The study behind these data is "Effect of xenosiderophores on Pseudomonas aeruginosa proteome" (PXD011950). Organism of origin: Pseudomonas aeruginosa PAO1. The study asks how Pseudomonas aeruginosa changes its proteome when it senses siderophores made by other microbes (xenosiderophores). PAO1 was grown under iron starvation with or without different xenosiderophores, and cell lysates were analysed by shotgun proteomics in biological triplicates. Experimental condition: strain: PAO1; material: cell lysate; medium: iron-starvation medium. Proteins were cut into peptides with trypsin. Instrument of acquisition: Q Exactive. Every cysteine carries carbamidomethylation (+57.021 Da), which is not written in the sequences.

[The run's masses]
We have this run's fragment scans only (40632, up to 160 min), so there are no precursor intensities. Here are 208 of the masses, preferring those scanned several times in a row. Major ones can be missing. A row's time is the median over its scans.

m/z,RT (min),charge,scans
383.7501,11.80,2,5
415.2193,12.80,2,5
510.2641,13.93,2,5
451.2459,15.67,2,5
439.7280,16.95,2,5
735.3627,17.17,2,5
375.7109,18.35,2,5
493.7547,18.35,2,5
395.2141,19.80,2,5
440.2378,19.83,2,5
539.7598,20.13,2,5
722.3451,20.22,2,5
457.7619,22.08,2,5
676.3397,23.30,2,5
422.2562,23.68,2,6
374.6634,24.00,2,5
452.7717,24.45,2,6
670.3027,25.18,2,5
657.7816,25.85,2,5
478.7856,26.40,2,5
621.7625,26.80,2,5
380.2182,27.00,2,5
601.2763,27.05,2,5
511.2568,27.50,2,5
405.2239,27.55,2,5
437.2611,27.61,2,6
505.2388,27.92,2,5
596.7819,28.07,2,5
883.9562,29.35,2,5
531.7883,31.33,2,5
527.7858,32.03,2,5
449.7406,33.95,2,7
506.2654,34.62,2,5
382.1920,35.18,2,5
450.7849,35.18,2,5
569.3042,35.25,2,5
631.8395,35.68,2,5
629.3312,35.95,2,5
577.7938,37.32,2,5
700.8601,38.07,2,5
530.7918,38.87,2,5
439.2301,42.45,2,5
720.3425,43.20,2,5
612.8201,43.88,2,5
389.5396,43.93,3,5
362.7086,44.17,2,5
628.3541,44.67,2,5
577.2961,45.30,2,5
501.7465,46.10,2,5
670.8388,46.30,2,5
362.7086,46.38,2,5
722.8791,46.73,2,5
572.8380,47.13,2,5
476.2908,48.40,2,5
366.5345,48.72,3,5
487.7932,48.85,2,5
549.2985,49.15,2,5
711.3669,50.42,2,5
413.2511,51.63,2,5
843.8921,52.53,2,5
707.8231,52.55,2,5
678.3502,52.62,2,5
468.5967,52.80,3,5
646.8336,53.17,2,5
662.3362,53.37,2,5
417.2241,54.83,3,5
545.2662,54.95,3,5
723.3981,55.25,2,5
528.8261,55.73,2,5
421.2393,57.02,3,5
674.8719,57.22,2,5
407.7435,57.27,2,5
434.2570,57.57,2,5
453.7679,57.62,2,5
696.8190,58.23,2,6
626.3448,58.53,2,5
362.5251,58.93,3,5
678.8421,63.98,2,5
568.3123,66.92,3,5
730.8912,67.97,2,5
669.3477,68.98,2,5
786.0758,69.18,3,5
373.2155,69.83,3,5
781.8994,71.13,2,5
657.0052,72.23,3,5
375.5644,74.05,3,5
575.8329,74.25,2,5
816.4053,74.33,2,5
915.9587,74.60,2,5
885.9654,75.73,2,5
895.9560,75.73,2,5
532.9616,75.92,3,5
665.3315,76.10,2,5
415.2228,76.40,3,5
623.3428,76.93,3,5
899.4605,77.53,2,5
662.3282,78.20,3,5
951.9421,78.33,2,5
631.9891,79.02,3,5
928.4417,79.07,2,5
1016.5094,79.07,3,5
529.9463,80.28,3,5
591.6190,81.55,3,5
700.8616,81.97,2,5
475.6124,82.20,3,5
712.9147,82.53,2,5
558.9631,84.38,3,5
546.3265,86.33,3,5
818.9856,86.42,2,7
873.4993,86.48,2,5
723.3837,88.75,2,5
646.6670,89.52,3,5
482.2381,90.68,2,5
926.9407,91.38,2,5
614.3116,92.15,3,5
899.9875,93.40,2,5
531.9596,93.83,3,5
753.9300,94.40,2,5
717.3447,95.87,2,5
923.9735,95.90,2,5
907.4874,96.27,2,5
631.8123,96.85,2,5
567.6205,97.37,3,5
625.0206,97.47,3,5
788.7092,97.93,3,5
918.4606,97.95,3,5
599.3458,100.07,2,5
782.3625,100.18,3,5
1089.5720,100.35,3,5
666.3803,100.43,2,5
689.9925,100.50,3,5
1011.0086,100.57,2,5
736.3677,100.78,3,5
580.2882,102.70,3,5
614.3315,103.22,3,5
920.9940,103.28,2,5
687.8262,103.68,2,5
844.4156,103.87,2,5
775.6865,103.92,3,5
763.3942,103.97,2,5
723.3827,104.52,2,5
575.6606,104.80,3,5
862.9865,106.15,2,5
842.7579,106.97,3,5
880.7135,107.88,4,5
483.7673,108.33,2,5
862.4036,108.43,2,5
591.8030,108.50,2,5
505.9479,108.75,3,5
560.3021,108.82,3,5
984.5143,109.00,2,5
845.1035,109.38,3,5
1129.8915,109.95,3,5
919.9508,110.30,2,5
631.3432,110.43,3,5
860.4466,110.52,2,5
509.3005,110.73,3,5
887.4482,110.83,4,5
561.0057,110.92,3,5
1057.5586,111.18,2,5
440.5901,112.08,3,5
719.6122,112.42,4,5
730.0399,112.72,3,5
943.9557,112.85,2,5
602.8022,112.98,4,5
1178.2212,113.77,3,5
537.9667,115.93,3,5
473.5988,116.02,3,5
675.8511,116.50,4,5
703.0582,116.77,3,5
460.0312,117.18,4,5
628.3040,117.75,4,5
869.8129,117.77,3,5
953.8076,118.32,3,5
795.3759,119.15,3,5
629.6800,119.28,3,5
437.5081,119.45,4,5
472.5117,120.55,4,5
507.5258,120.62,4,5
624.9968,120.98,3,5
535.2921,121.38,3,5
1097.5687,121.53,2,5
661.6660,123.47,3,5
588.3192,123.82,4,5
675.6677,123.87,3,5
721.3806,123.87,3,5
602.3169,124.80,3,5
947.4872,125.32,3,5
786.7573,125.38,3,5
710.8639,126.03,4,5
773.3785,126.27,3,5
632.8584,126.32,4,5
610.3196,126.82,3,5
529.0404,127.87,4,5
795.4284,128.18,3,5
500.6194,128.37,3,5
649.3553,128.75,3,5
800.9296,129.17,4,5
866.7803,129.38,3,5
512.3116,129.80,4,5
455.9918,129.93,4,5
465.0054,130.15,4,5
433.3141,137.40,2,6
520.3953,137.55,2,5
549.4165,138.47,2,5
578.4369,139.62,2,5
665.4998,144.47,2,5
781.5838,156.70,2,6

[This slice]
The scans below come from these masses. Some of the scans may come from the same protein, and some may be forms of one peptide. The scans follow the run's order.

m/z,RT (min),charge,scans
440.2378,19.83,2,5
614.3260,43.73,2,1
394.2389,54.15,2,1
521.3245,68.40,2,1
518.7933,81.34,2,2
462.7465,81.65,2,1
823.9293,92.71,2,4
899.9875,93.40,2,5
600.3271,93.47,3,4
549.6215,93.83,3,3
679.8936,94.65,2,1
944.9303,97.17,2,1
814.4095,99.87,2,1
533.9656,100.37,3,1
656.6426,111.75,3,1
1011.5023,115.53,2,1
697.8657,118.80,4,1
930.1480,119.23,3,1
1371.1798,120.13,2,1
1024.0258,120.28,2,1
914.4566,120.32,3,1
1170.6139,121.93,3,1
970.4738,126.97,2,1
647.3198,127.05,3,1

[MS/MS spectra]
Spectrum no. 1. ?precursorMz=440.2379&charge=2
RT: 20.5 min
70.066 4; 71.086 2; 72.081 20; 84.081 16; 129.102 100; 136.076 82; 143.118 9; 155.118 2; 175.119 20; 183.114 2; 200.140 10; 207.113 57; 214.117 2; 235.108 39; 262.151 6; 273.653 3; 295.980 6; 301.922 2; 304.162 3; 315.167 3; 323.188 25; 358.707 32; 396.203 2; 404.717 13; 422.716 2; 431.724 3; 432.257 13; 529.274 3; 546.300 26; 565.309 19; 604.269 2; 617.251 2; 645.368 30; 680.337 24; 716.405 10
Interpreted peaks:
y1	175.119
y2	304.162
y3	432.257
y4	546.300
y4++	273.653
y5	645.368
y5++	323.188
y6	716.405
y6++	358.707
b2	235.108
y4-NH3	529.274
a2	207.113
precursor-NH3++	431.724
int VN	214.117
imm(V)	72.081
imm(K-NH3)	84.081
imm(Y)	136.076
Best match: YAVNKER
Assignment confidence: very high
Source protein: D-amino acid dehydrogenase 1 (dadA1, Q9HTQ0)

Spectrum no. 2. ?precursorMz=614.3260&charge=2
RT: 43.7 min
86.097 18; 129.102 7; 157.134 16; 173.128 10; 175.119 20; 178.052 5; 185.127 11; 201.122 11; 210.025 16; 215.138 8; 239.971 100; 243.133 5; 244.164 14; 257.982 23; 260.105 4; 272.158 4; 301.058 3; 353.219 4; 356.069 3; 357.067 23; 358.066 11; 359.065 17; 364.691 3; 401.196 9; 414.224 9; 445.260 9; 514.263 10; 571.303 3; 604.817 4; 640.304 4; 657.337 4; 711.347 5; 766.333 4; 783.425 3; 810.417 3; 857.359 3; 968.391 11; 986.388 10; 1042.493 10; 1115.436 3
Interpreted peaks:
y1	175.119
y3	445.260
y5	657.337
y6++	364.691
y7++	414.224
y9++	514.263
b2	201.122
b3	272.158
b4	401.196
b6	571.303
y5-NH3	640.304
y6-NH3	711.347
y7-NH3	810.417
a2	173.128
a3	244.164
imm(L/I)	86.097
Best match: SLAEVAPDNRR
Assignment confidence: very high
Source protein: NADPH-dependent 7-cyano-7-deazaguanine reductase (queF, Q9I037)

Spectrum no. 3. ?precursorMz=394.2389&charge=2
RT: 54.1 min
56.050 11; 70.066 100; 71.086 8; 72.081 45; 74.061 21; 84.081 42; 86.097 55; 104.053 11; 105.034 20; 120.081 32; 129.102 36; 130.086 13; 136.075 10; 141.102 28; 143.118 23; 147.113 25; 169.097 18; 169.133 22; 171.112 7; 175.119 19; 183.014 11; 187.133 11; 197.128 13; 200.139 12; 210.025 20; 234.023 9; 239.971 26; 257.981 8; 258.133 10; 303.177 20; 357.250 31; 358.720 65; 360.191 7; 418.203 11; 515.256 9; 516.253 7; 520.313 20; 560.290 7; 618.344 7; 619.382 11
Interpreted peaks:
y1	147.113
y3	357.250
y4	520.313
y5	619.382
y6++	358.720
b2	169.097
y1-H2O	129.102
y1-NH3	130.086
a2	141.102
int PV-CO	169.133
int PV	197.128
int PVY	360.191
imm(P)	70.066
imm(V)	72.081
imm(K-NH3)	84.081
imm(L/I)	86.097
imm(Y)	136.075
Best match: APVYPLK
Assignment confidence: very high
Source protein: D-amino acid dehydrogenase 1 (dadA1, Q9HTQ0)

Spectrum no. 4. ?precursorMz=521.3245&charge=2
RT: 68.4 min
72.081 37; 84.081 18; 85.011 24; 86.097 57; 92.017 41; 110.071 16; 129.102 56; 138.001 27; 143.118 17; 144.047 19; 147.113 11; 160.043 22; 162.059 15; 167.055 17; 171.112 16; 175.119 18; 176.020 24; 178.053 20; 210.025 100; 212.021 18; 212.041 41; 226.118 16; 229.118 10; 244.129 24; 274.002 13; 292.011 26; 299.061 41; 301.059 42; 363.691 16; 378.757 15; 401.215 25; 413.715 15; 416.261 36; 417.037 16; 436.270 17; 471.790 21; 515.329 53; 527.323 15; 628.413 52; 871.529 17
Interpreted peaks:
y1	175.119
y4	416.261
y5	515.329
y6	628.413
y7++	378.757
y8	871.529
y8++	436.270
y9++	471.790
b2	171.112
b5	527.323
a2	143.118
imm(V)	72.081
imm(K-NH3)	84.081
imm(L/I)	86.097
Best match: VADKLVGALR
Assignment confidence: very high
Source protein: D-amino acid dehydrogenase 1 (dadA1, Q9HTQ0)

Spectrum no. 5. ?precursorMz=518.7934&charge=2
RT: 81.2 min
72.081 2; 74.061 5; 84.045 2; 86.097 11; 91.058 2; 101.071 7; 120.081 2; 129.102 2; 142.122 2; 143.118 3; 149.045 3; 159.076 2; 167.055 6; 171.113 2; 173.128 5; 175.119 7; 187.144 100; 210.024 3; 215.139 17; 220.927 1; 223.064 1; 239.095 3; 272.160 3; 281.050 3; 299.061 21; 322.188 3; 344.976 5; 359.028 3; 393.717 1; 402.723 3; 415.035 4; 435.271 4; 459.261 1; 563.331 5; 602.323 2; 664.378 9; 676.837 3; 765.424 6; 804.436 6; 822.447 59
Interpreted peaks:
y1	175.119
y2	322.188
y3	435.271
y4	563.331
y5	664.378
y6	765.424
y7	822.447
b2	215.139
b3	272.160
y7-H2O	804.436
y7-H2O++	402.723
y8-H2O++	459.261
a1	74.061
a2	187.144
int LG-CO	143.118
int GT	159.076
int LG	171.113
imm(Q-NH3)	84.045
imm(L/I)	86.097
imm(Q)	101.071
imm(F)	120.081
Best match: TLGTTQLFR
Assignment confidence: very high
Source protein: D-amino acid dehydrogenase 1 (dadA1, Q9HTQ0)

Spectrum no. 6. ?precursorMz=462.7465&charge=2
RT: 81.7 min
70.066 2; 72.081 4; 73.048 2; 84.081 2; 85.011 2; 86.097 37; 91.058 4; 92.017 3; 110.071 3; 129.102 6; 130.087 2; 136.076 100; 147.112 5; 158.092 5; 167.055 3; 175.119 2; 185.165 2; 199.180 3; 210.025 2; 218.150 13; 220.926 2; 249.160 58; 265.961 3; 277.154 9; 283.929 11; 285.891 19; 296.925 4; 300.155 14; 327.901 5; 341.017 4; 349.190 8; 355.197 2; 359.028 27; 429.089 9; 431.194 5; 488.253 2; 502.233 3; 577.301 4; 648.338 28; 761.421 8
Interpreted peaks:
y1	147.112
y2	218.150
y3	349.190
y5	577.301
y6	648.338
y7	761.421
b2	277.154
y1-H2O	129.102
y1-NH3	130.087
a2	249.160
int LAD	300.155
int ADLM	431.194
imm(K-NH3)	84.081
imm(L/I)	86.097
imm(Y)	136.076
Best match: YLADLMAK
Assignment confidence: very high
Source protein: D-amino acid dehydrogenase 1 (dadA1, Q9HTQ0)

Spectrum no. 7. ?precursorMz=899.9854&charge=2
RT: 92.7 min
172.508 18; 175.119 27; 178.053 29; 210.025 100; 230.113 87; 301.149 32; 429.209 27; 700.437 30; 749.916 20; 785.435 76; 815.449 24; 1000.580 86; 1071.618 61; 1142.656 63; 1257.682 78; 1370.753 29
Interpreted peaks:
y1	175.119
y6	700.437
y9	1000.580
y10	1071.618
y11	1142.656
y12	1257.682
y13	1370.753
y14++	749.916
y15++	785.435
b2	230.113
b3	301.149
b4	429.209
Best match: TQAQLDAAGKDIAVLER
Assignment confidence: very high
Source protein: D-amino acid dehydrogenase 1 (dadA1, Q9HTQ0)

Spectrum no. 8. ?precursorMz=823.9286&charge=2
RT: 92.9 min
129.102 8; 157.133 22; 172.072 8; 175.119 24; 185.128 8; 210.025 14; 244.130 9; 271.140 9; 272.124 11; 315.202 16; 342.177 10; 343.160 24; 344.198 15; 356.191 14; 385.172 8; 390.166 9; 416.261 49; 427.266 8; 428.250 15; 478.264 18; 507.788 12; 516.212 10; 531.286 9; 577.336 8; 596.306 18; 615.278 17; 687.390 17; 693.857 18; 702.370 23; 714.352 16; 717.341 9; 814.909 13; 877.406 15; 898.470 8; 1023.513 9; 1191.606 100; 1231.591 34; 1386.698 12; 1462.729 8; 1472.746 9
Interpreted peaks:
y1	175.119
y4	416.261
y5	531.286
y6	687.390
y9++	507.788
y12++	702.370
b3	244.130
b11	1231.591
b14	1472.746
y8-NH3	898.470
y12-NH3	1386.698
y12-NH3++	693.857
b6-H2O	615.278
b7-H2O	714.352
int IA-CO	157.133
int IA	185.128
int PYE	390.166
int PYEVLD	717.341
Best match: SGVPYEVLDRDGIAR
Assignment confidence: high
Source protein: D-amino acid dehydrogenase 1 (dadA1, Q9HTQ0)

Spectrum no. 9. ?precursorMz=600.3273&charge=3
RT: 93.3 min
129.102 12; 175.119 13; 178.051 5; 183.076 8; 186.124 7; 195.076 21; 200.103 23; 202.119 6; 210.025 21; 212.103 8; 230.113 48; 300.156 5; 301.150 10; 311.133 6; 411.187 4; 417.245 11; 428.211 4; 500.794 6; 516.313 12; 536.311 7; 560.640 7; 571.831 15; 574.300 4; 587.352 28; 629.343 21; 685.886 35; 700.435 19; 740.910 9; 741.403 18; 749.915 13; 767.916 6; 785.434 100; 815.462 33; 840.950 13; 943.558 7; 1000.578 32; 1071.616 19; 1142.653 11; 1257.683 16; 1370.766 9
The same neutral mass as scan 7, in a different charge state. Shared peaks include scan 7's y6, y9, y10, y11, y12, y13, y14++ and y15++.
Interpreted peaks:
y1	175.119
y3	417.245
y4	516.313
y5	587.352
y6	700.435
y7	815.462
y8	943.558
y9	1000.578
y9++	500.794
y10	1071.616
y10++	536.311
y11	1142.653
y11++	571.831
y12	1257.683
y12++	629.343
y13	1370.766
y13++	685.886
y14++	749.915
y15++	785.434
b2	230.113
b3	301.150
y14-H2O++	740.910
y14-NH3++	741.403
y16-NH3++	840.950
b2-H2O	212.103
a2	202.119
int GK	186.124
int QA	200.103
int LDA	300.156
int AQLD	428.211
Best match: TQAQLDAAGKDIAVLER
Assignment confidence: very high
Source protein: D-amino acid dehydrogenase 1 (dadA1, Q9HTQ0)

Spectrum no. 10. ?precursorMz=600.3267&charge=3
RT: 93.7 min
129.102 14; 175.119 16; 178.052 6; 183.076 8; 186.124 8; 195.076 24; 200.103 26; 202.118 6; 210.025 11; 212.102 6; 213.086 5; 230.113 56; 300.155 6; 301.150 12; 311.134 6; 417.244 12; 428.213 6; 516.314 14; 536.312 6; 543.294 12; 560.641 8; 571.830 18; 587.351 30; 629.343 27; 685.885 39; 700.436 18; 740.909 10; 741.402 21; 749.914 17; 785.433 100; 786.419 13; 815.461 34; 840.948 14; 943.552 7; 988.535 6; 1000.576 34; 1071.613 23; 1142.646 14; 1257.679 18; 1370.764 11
The same precursor as scan 9 and at about the same time. Shared peaks include that scan's y11, y11++, y12, y12++, y13, y13++, y14++ and y15++.
Interpreted peaks:
y1	175.119
y3	417.244
y4	516.314
y5	587.351
y6	700.436
y7	815.461
y8	943.552
y9	1000.576
y10	1071.613
y10++	536.312
y11	1142.646
y11++	571.830
y12	1257.679
y12++	629.343
y13	1370.764
y13++	685.885
y14++	749.914
y15++	785.433
b2	230.113
b3	301.150
y14-H2O++	740.909
y14-NH3++	741.402
y16-NH3++	840.948
b2-H2O	212.102
b2-NH3	213.086
a2	202.118
int GK	186.124
int QA	200.103
int LDA	300.155
int AQLD	428.213
Best match: TQAQLDAAGKDIAVLER
Assignment confidence: very high
Source protein: D-amino acid dehydrogenase 1 (dadA1, Q9HTQ0)

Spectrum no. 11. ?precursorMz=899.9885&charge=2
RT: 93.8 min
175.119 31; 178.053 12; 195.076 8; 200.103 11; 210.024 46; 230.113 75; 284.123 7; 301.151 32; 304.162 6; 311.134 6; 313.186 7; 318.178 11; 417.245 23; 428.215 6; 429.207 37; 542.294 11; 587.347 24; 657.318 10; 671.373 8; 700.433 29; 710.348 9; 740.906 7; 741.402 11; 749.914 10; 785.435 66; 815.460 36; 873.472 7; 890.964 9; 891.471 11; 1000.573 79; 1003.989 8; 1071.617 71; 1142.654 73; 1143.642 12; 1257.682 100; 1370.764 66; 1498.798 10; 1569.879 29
The same neutral mass as scan 9, at another charge and at about the same time. The peaks in common include that scan's y7, y9, y10, y11, y12, y13, y14++ and y15++.
Interpreted peaks:
y1	175.119
y2	304.162
y3	417.245
y5	587.347
y6	700.433
y7	815.460
y9	1000.573
y10	1071.617
y11	1142.654
y12	1257.682
y13	1370.764
y14	1498.798
y14++	749.914
y15	1569.879
y15++	785.435
b2	230.113
b3	301.151
b4	429.207
b5	542.294
b6	657.318
y14-H2O++	740.906
y14-NH3++	741.402
b3-NH3	284.123
b7-H2O	710.348
precursor-NH3++	891.471
int QA	200.103
int AQL	313.186
int AQLD	428.215
Best match: TQAQLDAAGKDIAVLER
Assignment confidence: very high
Source protein: D-amino acid dehydrogenase 1 (dadA1, Q9HTQ0)

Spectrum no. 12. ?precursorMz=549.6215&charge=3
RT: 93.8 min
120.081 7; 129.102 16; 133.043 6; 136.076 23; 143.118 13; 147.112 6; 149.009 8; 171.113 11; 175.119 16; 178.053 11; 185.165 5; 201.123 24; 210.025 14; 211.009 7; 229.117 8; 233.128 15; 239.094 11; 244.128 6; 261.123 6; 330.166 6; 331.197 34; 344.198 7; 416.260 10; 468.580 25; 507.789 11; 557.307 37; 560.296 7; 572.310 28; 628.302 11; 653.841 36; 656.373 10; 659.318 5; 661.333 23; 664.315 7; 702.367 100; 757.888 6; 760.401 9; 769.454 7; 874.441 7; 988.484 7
The same neutral mass as scan 8, at another charge. Recurring here: scan 8's b3, y1, y4, y9++ and y12++.
Interpreted peaks:
y1	175.119
y4	416.260
y6++	344.198
y9++	507.789
y10++	572.310
y11++	653.841
y12++	702.367
y12+++	468.580
b3	244.128
imm(Y)	136.076
Best match: SGVPYEVLDRDGIAR
Assignment confidence: very high
Source protein: D-amino acid dehydrogenase 1 (dadA1, Q9HTQ0)

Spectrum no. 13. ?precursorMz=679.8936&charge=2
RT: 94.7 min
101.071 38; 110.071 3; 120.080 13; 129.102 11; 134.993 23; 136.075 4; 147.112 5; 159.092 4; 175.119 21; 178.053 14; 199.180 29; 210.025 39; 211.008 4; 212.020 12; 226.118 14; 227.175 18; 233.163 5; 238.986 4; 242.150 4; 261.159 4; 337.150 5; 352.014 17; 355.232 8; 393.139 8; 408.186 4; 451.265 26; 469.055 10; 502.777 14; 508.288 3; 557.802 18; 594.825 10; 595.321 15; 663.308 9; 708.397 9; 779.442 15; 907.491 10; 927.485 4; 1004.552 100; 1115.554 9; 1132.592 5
Interpreted peaks:
y1	175.119
y4	508.288
y5	595.321
y6	708.397
y7	779.442
y8	907.491
y9	1004.552
y9++	502.777
y10	1132.592
b2	227.175
b3	355.232
y10-H2O++	557.802
a2	199.180
int QP	226.118
int LQ	242.150
imm(Q)	101.071
imm(Y)	136.075
Best match: LLQPQALSVYAR
Assignment confidence: very high
Source protein: NADPH-dependent 7-cyano-7-deazaguanine reductase (queF, Q9I037)

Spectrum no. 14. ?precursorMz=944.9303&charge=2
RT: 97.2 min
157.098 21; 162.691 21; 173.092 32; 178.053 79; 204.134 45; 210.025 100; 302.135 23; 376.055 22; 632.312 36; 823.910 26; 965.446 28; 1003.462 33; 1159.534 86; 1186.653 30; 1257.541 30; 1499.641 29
Interpreted peaks:
y2	204.134
y6	632.312
y9	965.446
y11	1159.534
b2	173.092
b3	302.135
b12	1257.541
b15	1499.641
Best match: TAEADELGHFADQGGWGK
Assignment confidence: high
Source protein: Serine aminopeptidase S33 domain-containing protein (PA3301, Q9HYU2)

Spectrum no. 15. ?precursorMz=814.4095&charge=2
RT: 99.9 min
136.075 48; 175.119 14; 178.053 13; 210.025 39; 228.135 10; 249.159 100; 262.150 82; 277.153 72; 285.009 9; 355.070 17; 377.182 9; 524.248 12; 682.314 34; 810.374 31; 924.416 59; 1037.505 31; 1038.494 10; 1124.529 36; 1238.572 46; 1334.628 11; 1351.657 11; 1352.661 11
Interpreted peaks:
y1	175.119
y2	262.150
y3	377.182
y4	524.248
y6	682.314
y7	810.374
y8	924.416
y9	1037.505
y10	1124.529
y11	1238.572
y12	1351.657
b2	277.153
y12-NH3	1334.628
a2	249.159
int LN	228.135
imm(Y)	136.075
y12 iso1	1352.661
Best match: LYLNSLNQSAFDSR
Assignment confidence: very high
Source protein: NADPH-dependent 7-cyano-7-deazaguanine reductase (queF, Q9I037)

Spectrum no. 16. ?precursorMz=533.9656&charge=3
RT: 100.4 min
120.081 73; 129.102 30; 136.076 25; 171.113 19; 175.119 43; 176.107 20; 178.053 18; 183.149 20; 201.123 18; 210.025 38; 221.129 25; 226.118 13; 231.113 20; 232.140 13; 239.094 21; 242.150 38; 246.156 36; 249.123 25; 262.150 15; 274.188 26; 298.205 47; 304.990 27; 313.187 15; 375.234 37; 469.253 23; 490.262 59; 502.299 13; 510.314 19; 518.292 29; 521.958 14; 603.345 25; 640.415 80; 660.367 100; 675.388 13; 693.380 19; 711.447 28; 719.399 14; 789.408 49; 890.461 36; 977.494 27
Interpreted peaks:
y1	175.119
y2	262.150
y3	375.234
y4	490.262
y5	603.345
y6	660.367
y7	789.408
y8	890.461
y9	977.494
b4	510.314
Best match: KRPQISTEGLDISR
Assignment confidence: very high
Source protein: D-amino acid dehydrogenase 1 (dadA1, Q9HTQ0)

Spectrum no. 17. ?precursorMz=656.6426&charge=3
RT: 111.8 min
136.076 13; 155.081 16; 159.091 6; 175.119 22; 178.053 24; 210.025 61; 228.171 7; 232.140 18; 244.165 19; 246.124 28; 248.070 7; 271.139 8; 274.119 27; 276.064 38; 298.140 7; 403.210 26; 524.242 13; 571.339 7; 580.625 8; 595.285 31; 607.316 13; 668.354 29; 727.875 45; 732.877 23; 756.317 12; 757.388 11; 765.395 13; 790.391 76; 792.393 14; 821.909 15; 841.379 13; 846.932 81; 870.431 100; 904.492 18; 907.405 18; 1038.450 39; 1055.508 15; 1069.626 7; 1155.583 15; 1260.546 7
Interpreted peaks:
y1	175.119
y2	232.140
y4	524.242
y5	595.285
y5++	298.140
y7	765.395
y12++	668.354
y13++	732.877
y14++	790.391
y15++	846.932
b2	276.064
b11	1260.546
a2	248.070
imm(Y)	136.076
Best match: DCLDELRAETGIAYEGR
Assignment confidence: very high
Source protein: D-amino acid dehydrogenase 1 (dadA1, Q9HTQ0)

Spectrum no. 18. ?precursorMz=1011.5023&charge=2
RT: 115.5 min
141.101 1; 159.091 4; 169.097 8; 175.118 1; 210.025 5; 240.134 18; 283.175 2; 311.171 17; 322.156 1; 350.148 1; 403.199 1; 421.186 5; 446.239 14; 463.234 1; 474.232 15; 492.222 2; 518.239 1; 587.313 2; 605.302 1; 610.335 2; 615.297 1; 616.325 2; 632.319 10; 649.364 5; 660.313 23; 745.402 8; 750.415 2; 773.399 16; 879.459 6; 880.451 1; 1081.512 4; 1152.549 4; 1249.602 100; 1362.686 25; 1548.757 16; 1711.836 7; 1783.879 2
Interpreted peaks:
y1	175.118
y5	649.364
y6	750.415
y7	879.459
y9	1081.512
y10	1152.549
y11	1249.602
y12	1362.686
y13	1548.757
y14	1711.836
b2	169.097
b3	240.134
b4	311.171
b5	474.232
b6	660.313
b7	773.399
a2	141.101
a4	283.175
a5	446.239
a6	632.319
a7	745.402
int YW-CO	322.156
int YW	350.148
int AYW	421.186
int YWL	463.234
int AAYW	492.222
imm(W)	159.091
Best match: PAAAYWLPASDETPLYTR
Assignment confidence: very high
Source protein: Serine aminopeptidase S33 domain-containing protein (PA3301, Q9HYU2)

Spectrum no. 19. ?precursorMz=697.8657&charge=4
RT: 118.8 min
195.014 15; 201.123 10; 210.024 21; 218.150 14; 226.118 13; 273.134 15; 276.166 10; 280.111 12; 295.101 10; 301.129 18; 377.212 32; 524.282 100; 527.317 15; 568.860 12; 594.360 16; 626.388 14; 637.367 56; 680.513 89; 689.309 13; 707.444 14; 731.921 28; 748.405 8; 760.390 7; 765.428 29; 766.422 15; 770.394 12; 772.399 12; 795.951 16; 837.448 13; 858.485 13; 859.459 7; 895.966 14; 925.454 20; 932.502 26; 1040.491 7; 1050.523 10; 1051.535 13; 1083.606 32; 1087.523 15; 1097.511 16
Interpreted peaks:
y2	276.166
y3	377.212
y4	524.282
y5	637.367
y6	765.428
y7	925.454
y8	1040.491
y9	1097.511
b5	527.317
b6	626.388
b11++	568.860
b14++	731.921
b15++	795.951
b18++	932.502
y6-NH3	748.405
Best match: VADKLVGALRLPNDQTGDCQLFTTR
Assignment confidence: very high
Source protein: D-amino acid dehydrogenase 1 (dadA1, Q9HTQ0)

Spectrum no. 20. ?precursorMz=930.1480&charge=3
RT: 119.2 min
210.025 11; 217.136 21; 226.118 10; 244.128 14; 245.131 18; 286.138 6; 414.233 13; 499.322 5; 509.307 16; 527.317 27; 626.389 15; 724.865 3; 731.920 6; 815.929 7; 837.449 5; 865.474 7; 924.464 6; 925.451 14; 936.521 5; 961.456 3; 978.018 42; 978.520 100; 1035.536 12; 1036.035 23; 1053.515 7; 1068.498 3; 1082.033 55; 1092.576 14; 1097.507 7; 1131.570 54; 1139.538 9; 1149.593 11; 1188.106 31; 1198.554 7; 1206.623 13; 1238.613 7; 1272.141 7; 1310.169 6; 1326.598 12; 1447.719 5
The same neutral mass as scan 19, in a different charge state and at about the same time. The peaks in common include scan 19's b5, b6, b14++, y7 and y9.
Interpreted peaks:
y7	925.451
y9	1097.507
y10	1198.554
y11	1326.598
y16++	961.456
y18++	1053.515
y19++	1082.033
y20++	1131.570
y21++	1188.106
b3	286.138
b4	414.233
b5	527.317
b6	626.389
b14++	731.920
b22++	1206.623
b5-H2O	509.307
a5	499.322
precursor-NH3+++	924.464
int DK	244.128
Best match: VADKLVGALRLPNDQTGDCQLFTTR
Assignment confidence: high
Source protein: D-amino acid dehydrogenase 1 (dadA1, Q9HTQ0)

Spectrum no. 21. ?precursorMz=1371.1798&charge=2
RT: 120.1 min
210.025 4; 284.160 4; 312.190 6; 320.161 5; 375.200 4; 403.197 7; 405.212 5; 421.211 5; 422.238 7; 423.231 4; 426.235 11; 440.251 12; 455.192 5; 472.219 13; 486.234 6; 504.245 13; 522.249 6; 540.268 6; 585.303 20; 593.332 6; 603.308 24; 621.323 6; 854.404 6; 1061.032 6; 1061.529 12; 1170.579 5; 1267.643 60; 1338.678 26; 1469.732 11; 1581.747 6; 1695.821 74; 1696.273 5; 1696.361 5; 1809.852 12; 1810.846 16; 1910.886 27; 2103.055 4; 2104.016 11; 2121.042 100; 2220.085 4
Interpreted peaks:
y4	540.268
y10	1170.579
y11	1267.643
y12	1338.678
y13	1469.732
y15	1695.821
y16	1809.852
y17	1910.886
y19	2121.042
y19++	1061.032
y20	2220.085
b4	421.211
b5	522.249
b6	621.323
y14-NH3	1581.747
y19-H2O	2103.055
y19-NH3	2104.016
b4-H2O	403.197
b5-H2O	504.245
b6-H2O	603.308
a6	593.332
int PIT	312.190
int PITN	426.235
y19++ iso1	1061.529
y16 iso1	1810.846
Best match: GYSLTVPITNPEMAPTSTILDETYK
Assignment confidence: high
Source protein: D-amino acid dehydrogenase 1 (dadA1, Q9HTQ0)

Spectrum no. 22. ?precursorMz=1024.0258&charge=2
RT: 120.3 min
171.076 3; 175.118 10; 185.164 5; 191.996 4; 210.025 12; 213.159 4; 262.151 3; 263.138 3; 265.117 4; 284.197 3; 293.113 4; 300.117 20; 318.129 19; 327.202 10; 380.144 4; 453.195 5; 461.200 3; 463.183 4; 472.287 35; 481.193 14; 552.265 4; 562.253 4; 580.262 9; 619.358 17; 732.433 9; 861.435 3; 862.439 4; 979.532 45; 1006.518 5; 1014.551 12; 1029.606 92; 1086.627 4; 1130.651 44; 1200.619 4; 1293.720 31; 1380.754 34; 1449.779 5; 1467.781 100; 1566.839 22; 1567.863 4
Interpreted peaks:
y1	175.118
y2	262.151
y4	472.287
y5	619.358
y6	732.433
y9	1029.606
y10	1130.651
y11	1293.720
y12	1380.754
y13	1467.781
y14	1566.839
b3	318.129
b4	481.193
b5	580.262
y13-H2O	1449.779
b2-H2O	171.076
b3-H2O	300.117
b4-H2O	463.183
b5-H2O	562.253
a4	453.195
a5	552.265
int YV	263.138
int YT	265.117
int EY	293.113
int SEY	380.144
Best match: TSEYVSSYTPSLLFPISR
Assignment confidence: very high
Source protein: NADPH-dependent 7-cyano-7-deazaguanine reductase (queF, Q9I037)

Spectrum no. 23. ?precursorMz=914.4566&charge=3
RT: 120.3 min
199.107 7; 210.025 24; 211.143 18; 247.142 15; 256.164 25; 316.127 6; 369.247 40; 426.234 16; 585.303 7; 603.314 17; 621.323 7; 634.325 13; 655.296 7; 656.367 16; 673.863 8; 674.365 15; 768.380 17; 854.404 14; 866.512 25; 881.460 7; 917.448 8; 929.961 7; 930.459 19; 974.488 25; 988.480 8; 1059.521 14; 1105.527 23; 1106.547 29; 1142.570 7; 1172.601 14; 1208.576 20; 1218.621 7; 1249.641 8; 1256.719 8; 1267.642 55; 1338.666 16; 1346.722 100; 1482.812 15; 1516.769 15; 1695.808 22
Same neutral mass as scan 21, at another charge and at about the same time. Recurring here: scan 21's b6, y11, y12 and y15.
Interpreted peaks:
y5	655.296
y6	768.380
y7	881.460
y11	1267.642
y11++	634.325
y12	1338.666
y15	1695.808
b6	621.323
y11-H2O	1249.641
b6-H2O	603.314
int PITN	426.234
Best match: GYSLTVPITNPEMAPTSTILDETYK
Assignment confidence: high
Source protein: D-amino acid dehydrogenase 1 (dadA1, Q9HTQ0)

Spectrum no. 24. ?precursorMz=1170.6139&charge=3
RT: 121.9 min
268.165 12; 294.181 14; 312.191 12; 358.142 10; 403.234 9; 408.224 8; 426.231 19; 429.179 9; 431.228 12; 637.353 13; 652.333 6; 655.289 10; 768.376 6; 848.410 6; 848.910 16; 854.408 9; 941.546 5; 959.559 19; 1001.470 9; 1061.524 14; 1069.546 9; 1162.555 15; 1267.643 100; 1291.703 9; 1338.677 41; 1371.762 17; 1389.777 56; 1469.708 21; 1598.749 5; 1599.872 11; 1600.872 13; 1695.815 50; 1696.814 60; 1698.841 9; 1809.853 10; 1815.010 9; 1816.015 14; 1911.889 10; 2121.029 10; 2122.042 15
Compared with scan 23, the neutral mass is about 768.47 Da heavier. Recurring here: that scan's y5, y6, y11, y12 and y15. Shifted by that mass: that scan's b6 to 1389.777 (b13 here).
Interpreted peaks:
y5	655.289
y6	768.376
y9	1069.546
y11	1267.643
y12	1338.677
y13	1469.708
y14	1598.749
y15	1695.815
y15++	848.410
y16	1809.853
y19	2121.029
b3	268.165
b4	431.228
b13	1389.777
b17	1815.010
b12-NH3++	637.353
b13-H2O	1371.762
a4	403.234
int PIT-H2O	294.181
int PIT	312.191
int PEM	358.142
int PITN	426.231
int PEMA	429.179
int PITNPE	652.333
y15 iso1	1696.814
b17 iso1	1816.015
y19 iso1	2122.042
Best match: APVYPLKGYSLTVPITNPEMAPTSTILDETYK
Assignment confidence: high
Source protein: D-amino acid dehydrogenase 1 (dadA1, Q9HTQ0)

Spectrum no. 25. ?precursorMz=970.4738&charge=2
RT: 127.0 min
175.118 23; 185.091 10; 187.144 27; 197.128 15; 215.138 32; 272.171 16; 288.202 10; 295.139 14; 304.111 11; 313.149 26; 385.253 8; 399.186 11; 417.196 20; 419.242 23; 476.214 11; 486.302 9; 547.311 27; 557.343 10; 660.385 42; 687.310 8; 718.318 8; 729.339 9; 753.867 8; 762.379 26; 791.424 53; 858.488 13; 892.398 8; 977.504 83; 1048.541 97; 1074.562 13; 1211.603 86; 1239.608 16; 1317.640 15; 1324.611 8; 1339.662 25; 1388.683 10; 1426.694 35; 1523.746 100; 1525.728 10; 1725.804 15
Interpreted peaks:
y1	175.118
y2	288.202
y3	419.242
y5	660.385
y6	791.424
y7	977.504
y8	1048.541
y9	1211.603
y10	1339.662
y11	1426.694
y12	1523.746
y12++	762.379
y14	1725.804
b2	215.138
b4	417.196
b7	729.339
b8	892.398
y12-NH3++	753.867
b2-H2O	197.128
b4-H2O	399.186
a2	187.144
int PS	185.091
int PSQ-H2O	295.139
int TSD	304.111
int PSQ	313.149
int PSQY	476.214
Best match: LTSDPSQYAWMLQMLR
Assignment confidence: very high
Source protein: D-amino acid dehydrogenase 1 (dadA1, Q9HTQ0)

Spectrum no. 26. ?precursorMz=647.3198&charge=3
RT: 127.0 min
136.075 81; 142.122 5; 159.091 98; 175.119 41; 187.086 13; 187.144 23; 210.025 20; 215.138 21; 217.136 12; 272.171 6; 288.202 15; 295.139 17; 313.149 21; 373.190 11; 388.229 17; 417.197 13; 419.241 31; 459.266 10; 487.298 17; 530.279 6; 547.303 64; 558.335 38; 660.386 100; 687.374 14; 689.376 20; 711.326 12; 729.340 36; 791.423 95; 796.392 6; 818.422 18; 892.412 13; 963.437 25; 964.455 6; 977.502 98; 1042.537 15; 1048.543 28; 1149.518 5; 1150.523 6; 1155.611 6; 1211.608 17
The same neutral mass as scan 25, at another charge and at about the same time. Recurring here: that scan's y1, y2, y3, y5, y6, y7, y8 and y9.
Interpreted peaks:
y1	175.119
y2	288.202
y3	419.241
y4	547.303
y5	660.386
y6	791.423
y7	977.502
y8	1048.543
y9	1211.608
b2	215.138
b4	417.197
b7	729.340
b8	892.412
b9	963.437
b10	1149.518
y4-NH3	530.279
b7-H2O	711.326
a2	187.144
int PSQ-H2O	295.139
int PSQ	313.149
int MLQ	373.190
imm(Y)	136.075
imm(W)	159.091
b10 iso1	1150.523
Best match: LTSDPSQYAWMLQMLR
Assignment confidence: very high
Source protein: D-amino acid dehydrogenase 1 (dadA1, Q9HTQ0)

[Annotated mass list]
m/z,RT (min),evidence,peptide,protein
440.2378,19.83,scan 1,YAVNKER,dadA1
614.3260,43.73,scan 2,SLAEVAPDNRR,queF
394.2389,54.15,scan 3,APVYPLK,dadA1
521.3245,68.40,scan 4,VADKLVGALR,dadA1
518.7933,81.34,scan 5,TLGTTQLFR,dadA1
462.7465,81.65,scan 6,YLADLMAK,dadA1
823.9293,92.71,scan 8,SGVPYEVLDRDGIAR,dadA1
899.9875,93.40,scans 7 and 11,TQAQLDAAGKDIAVLER,dadA1
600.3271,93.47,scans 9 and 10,TQAQLDAAGKDIAVLER,dadA1
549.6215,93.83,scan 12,SGVPYEVLDRDGIAR,dadA1
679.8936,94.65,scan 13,LLQPQALSVYAR,queF
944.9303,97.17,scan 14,TAEADELGHFADQGGWGK,Serine aminopeptidase S33 domain-containing protein (Q9HYU2)
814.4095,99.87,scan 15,LYLNSLNQSAFDSR,queF
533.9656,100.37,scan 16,KRPQISTEGLDISR,dadA1
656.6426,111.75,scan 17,DCLDELRAETGIAYEGR,dadA1
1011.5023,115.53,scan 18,PAAAYWLPASDETPLYTR,Serine aminopeptidase S33 domain-containing protein (Q9HYU2)
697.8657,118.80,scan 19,VADKLVGALRLPNDQTGDCQLFTTR,dadA1
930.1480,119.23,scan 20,VADKLVGALRLPNDQTGDCQLFTTR,dadA1
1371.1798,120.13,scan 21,GYSLTVPITNPEMAPTSTILDETYK,dadA1
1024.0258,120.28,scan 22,TSEYVSSYTPSLLFPISR,queF
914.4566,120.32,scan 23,GYSLTVPITNPEMAPTSTILDETYK,dadA1
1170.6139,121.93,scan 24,APVYPLKGYSLTVPITNPEMAPTSTILDETYK,dadA1
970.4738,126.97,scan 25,LTSDPSQYAWMLQMLR,dadA1
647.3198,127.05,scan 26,LTSDPSQYAWMLQMLR,dadA1

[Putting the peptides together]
- Scans 1, 3, 4, 5, 6, 7, 8, 9, 10, 11, 12, 16, 17, 19, 20, 21, 23, 24, 25 and 26: 13 peptides of D-amino acid dehydrogenase 1 (dadA1, Q9HTQ0). These scans cover residues 79-94, 101-107, 117-174, 182-206, 268-299 and 394-415 of its 432 residues.
- Scans 2, 13, 15 and 22: 4 peptides of NADPH-dependent 7-cyano-7-deazaguanine reductase (queF, Q9I037). These scans cover residues 13-30, 90-103, 237-248 and 262-272 of its 276 residues.
- Scans 14 and 18: 2 peptides of Serine aminopeptidase S33 domain-containing protein (PA3301, Q9HYU2). These scans cover residues 2-19 and 68-85 of its 316 residues.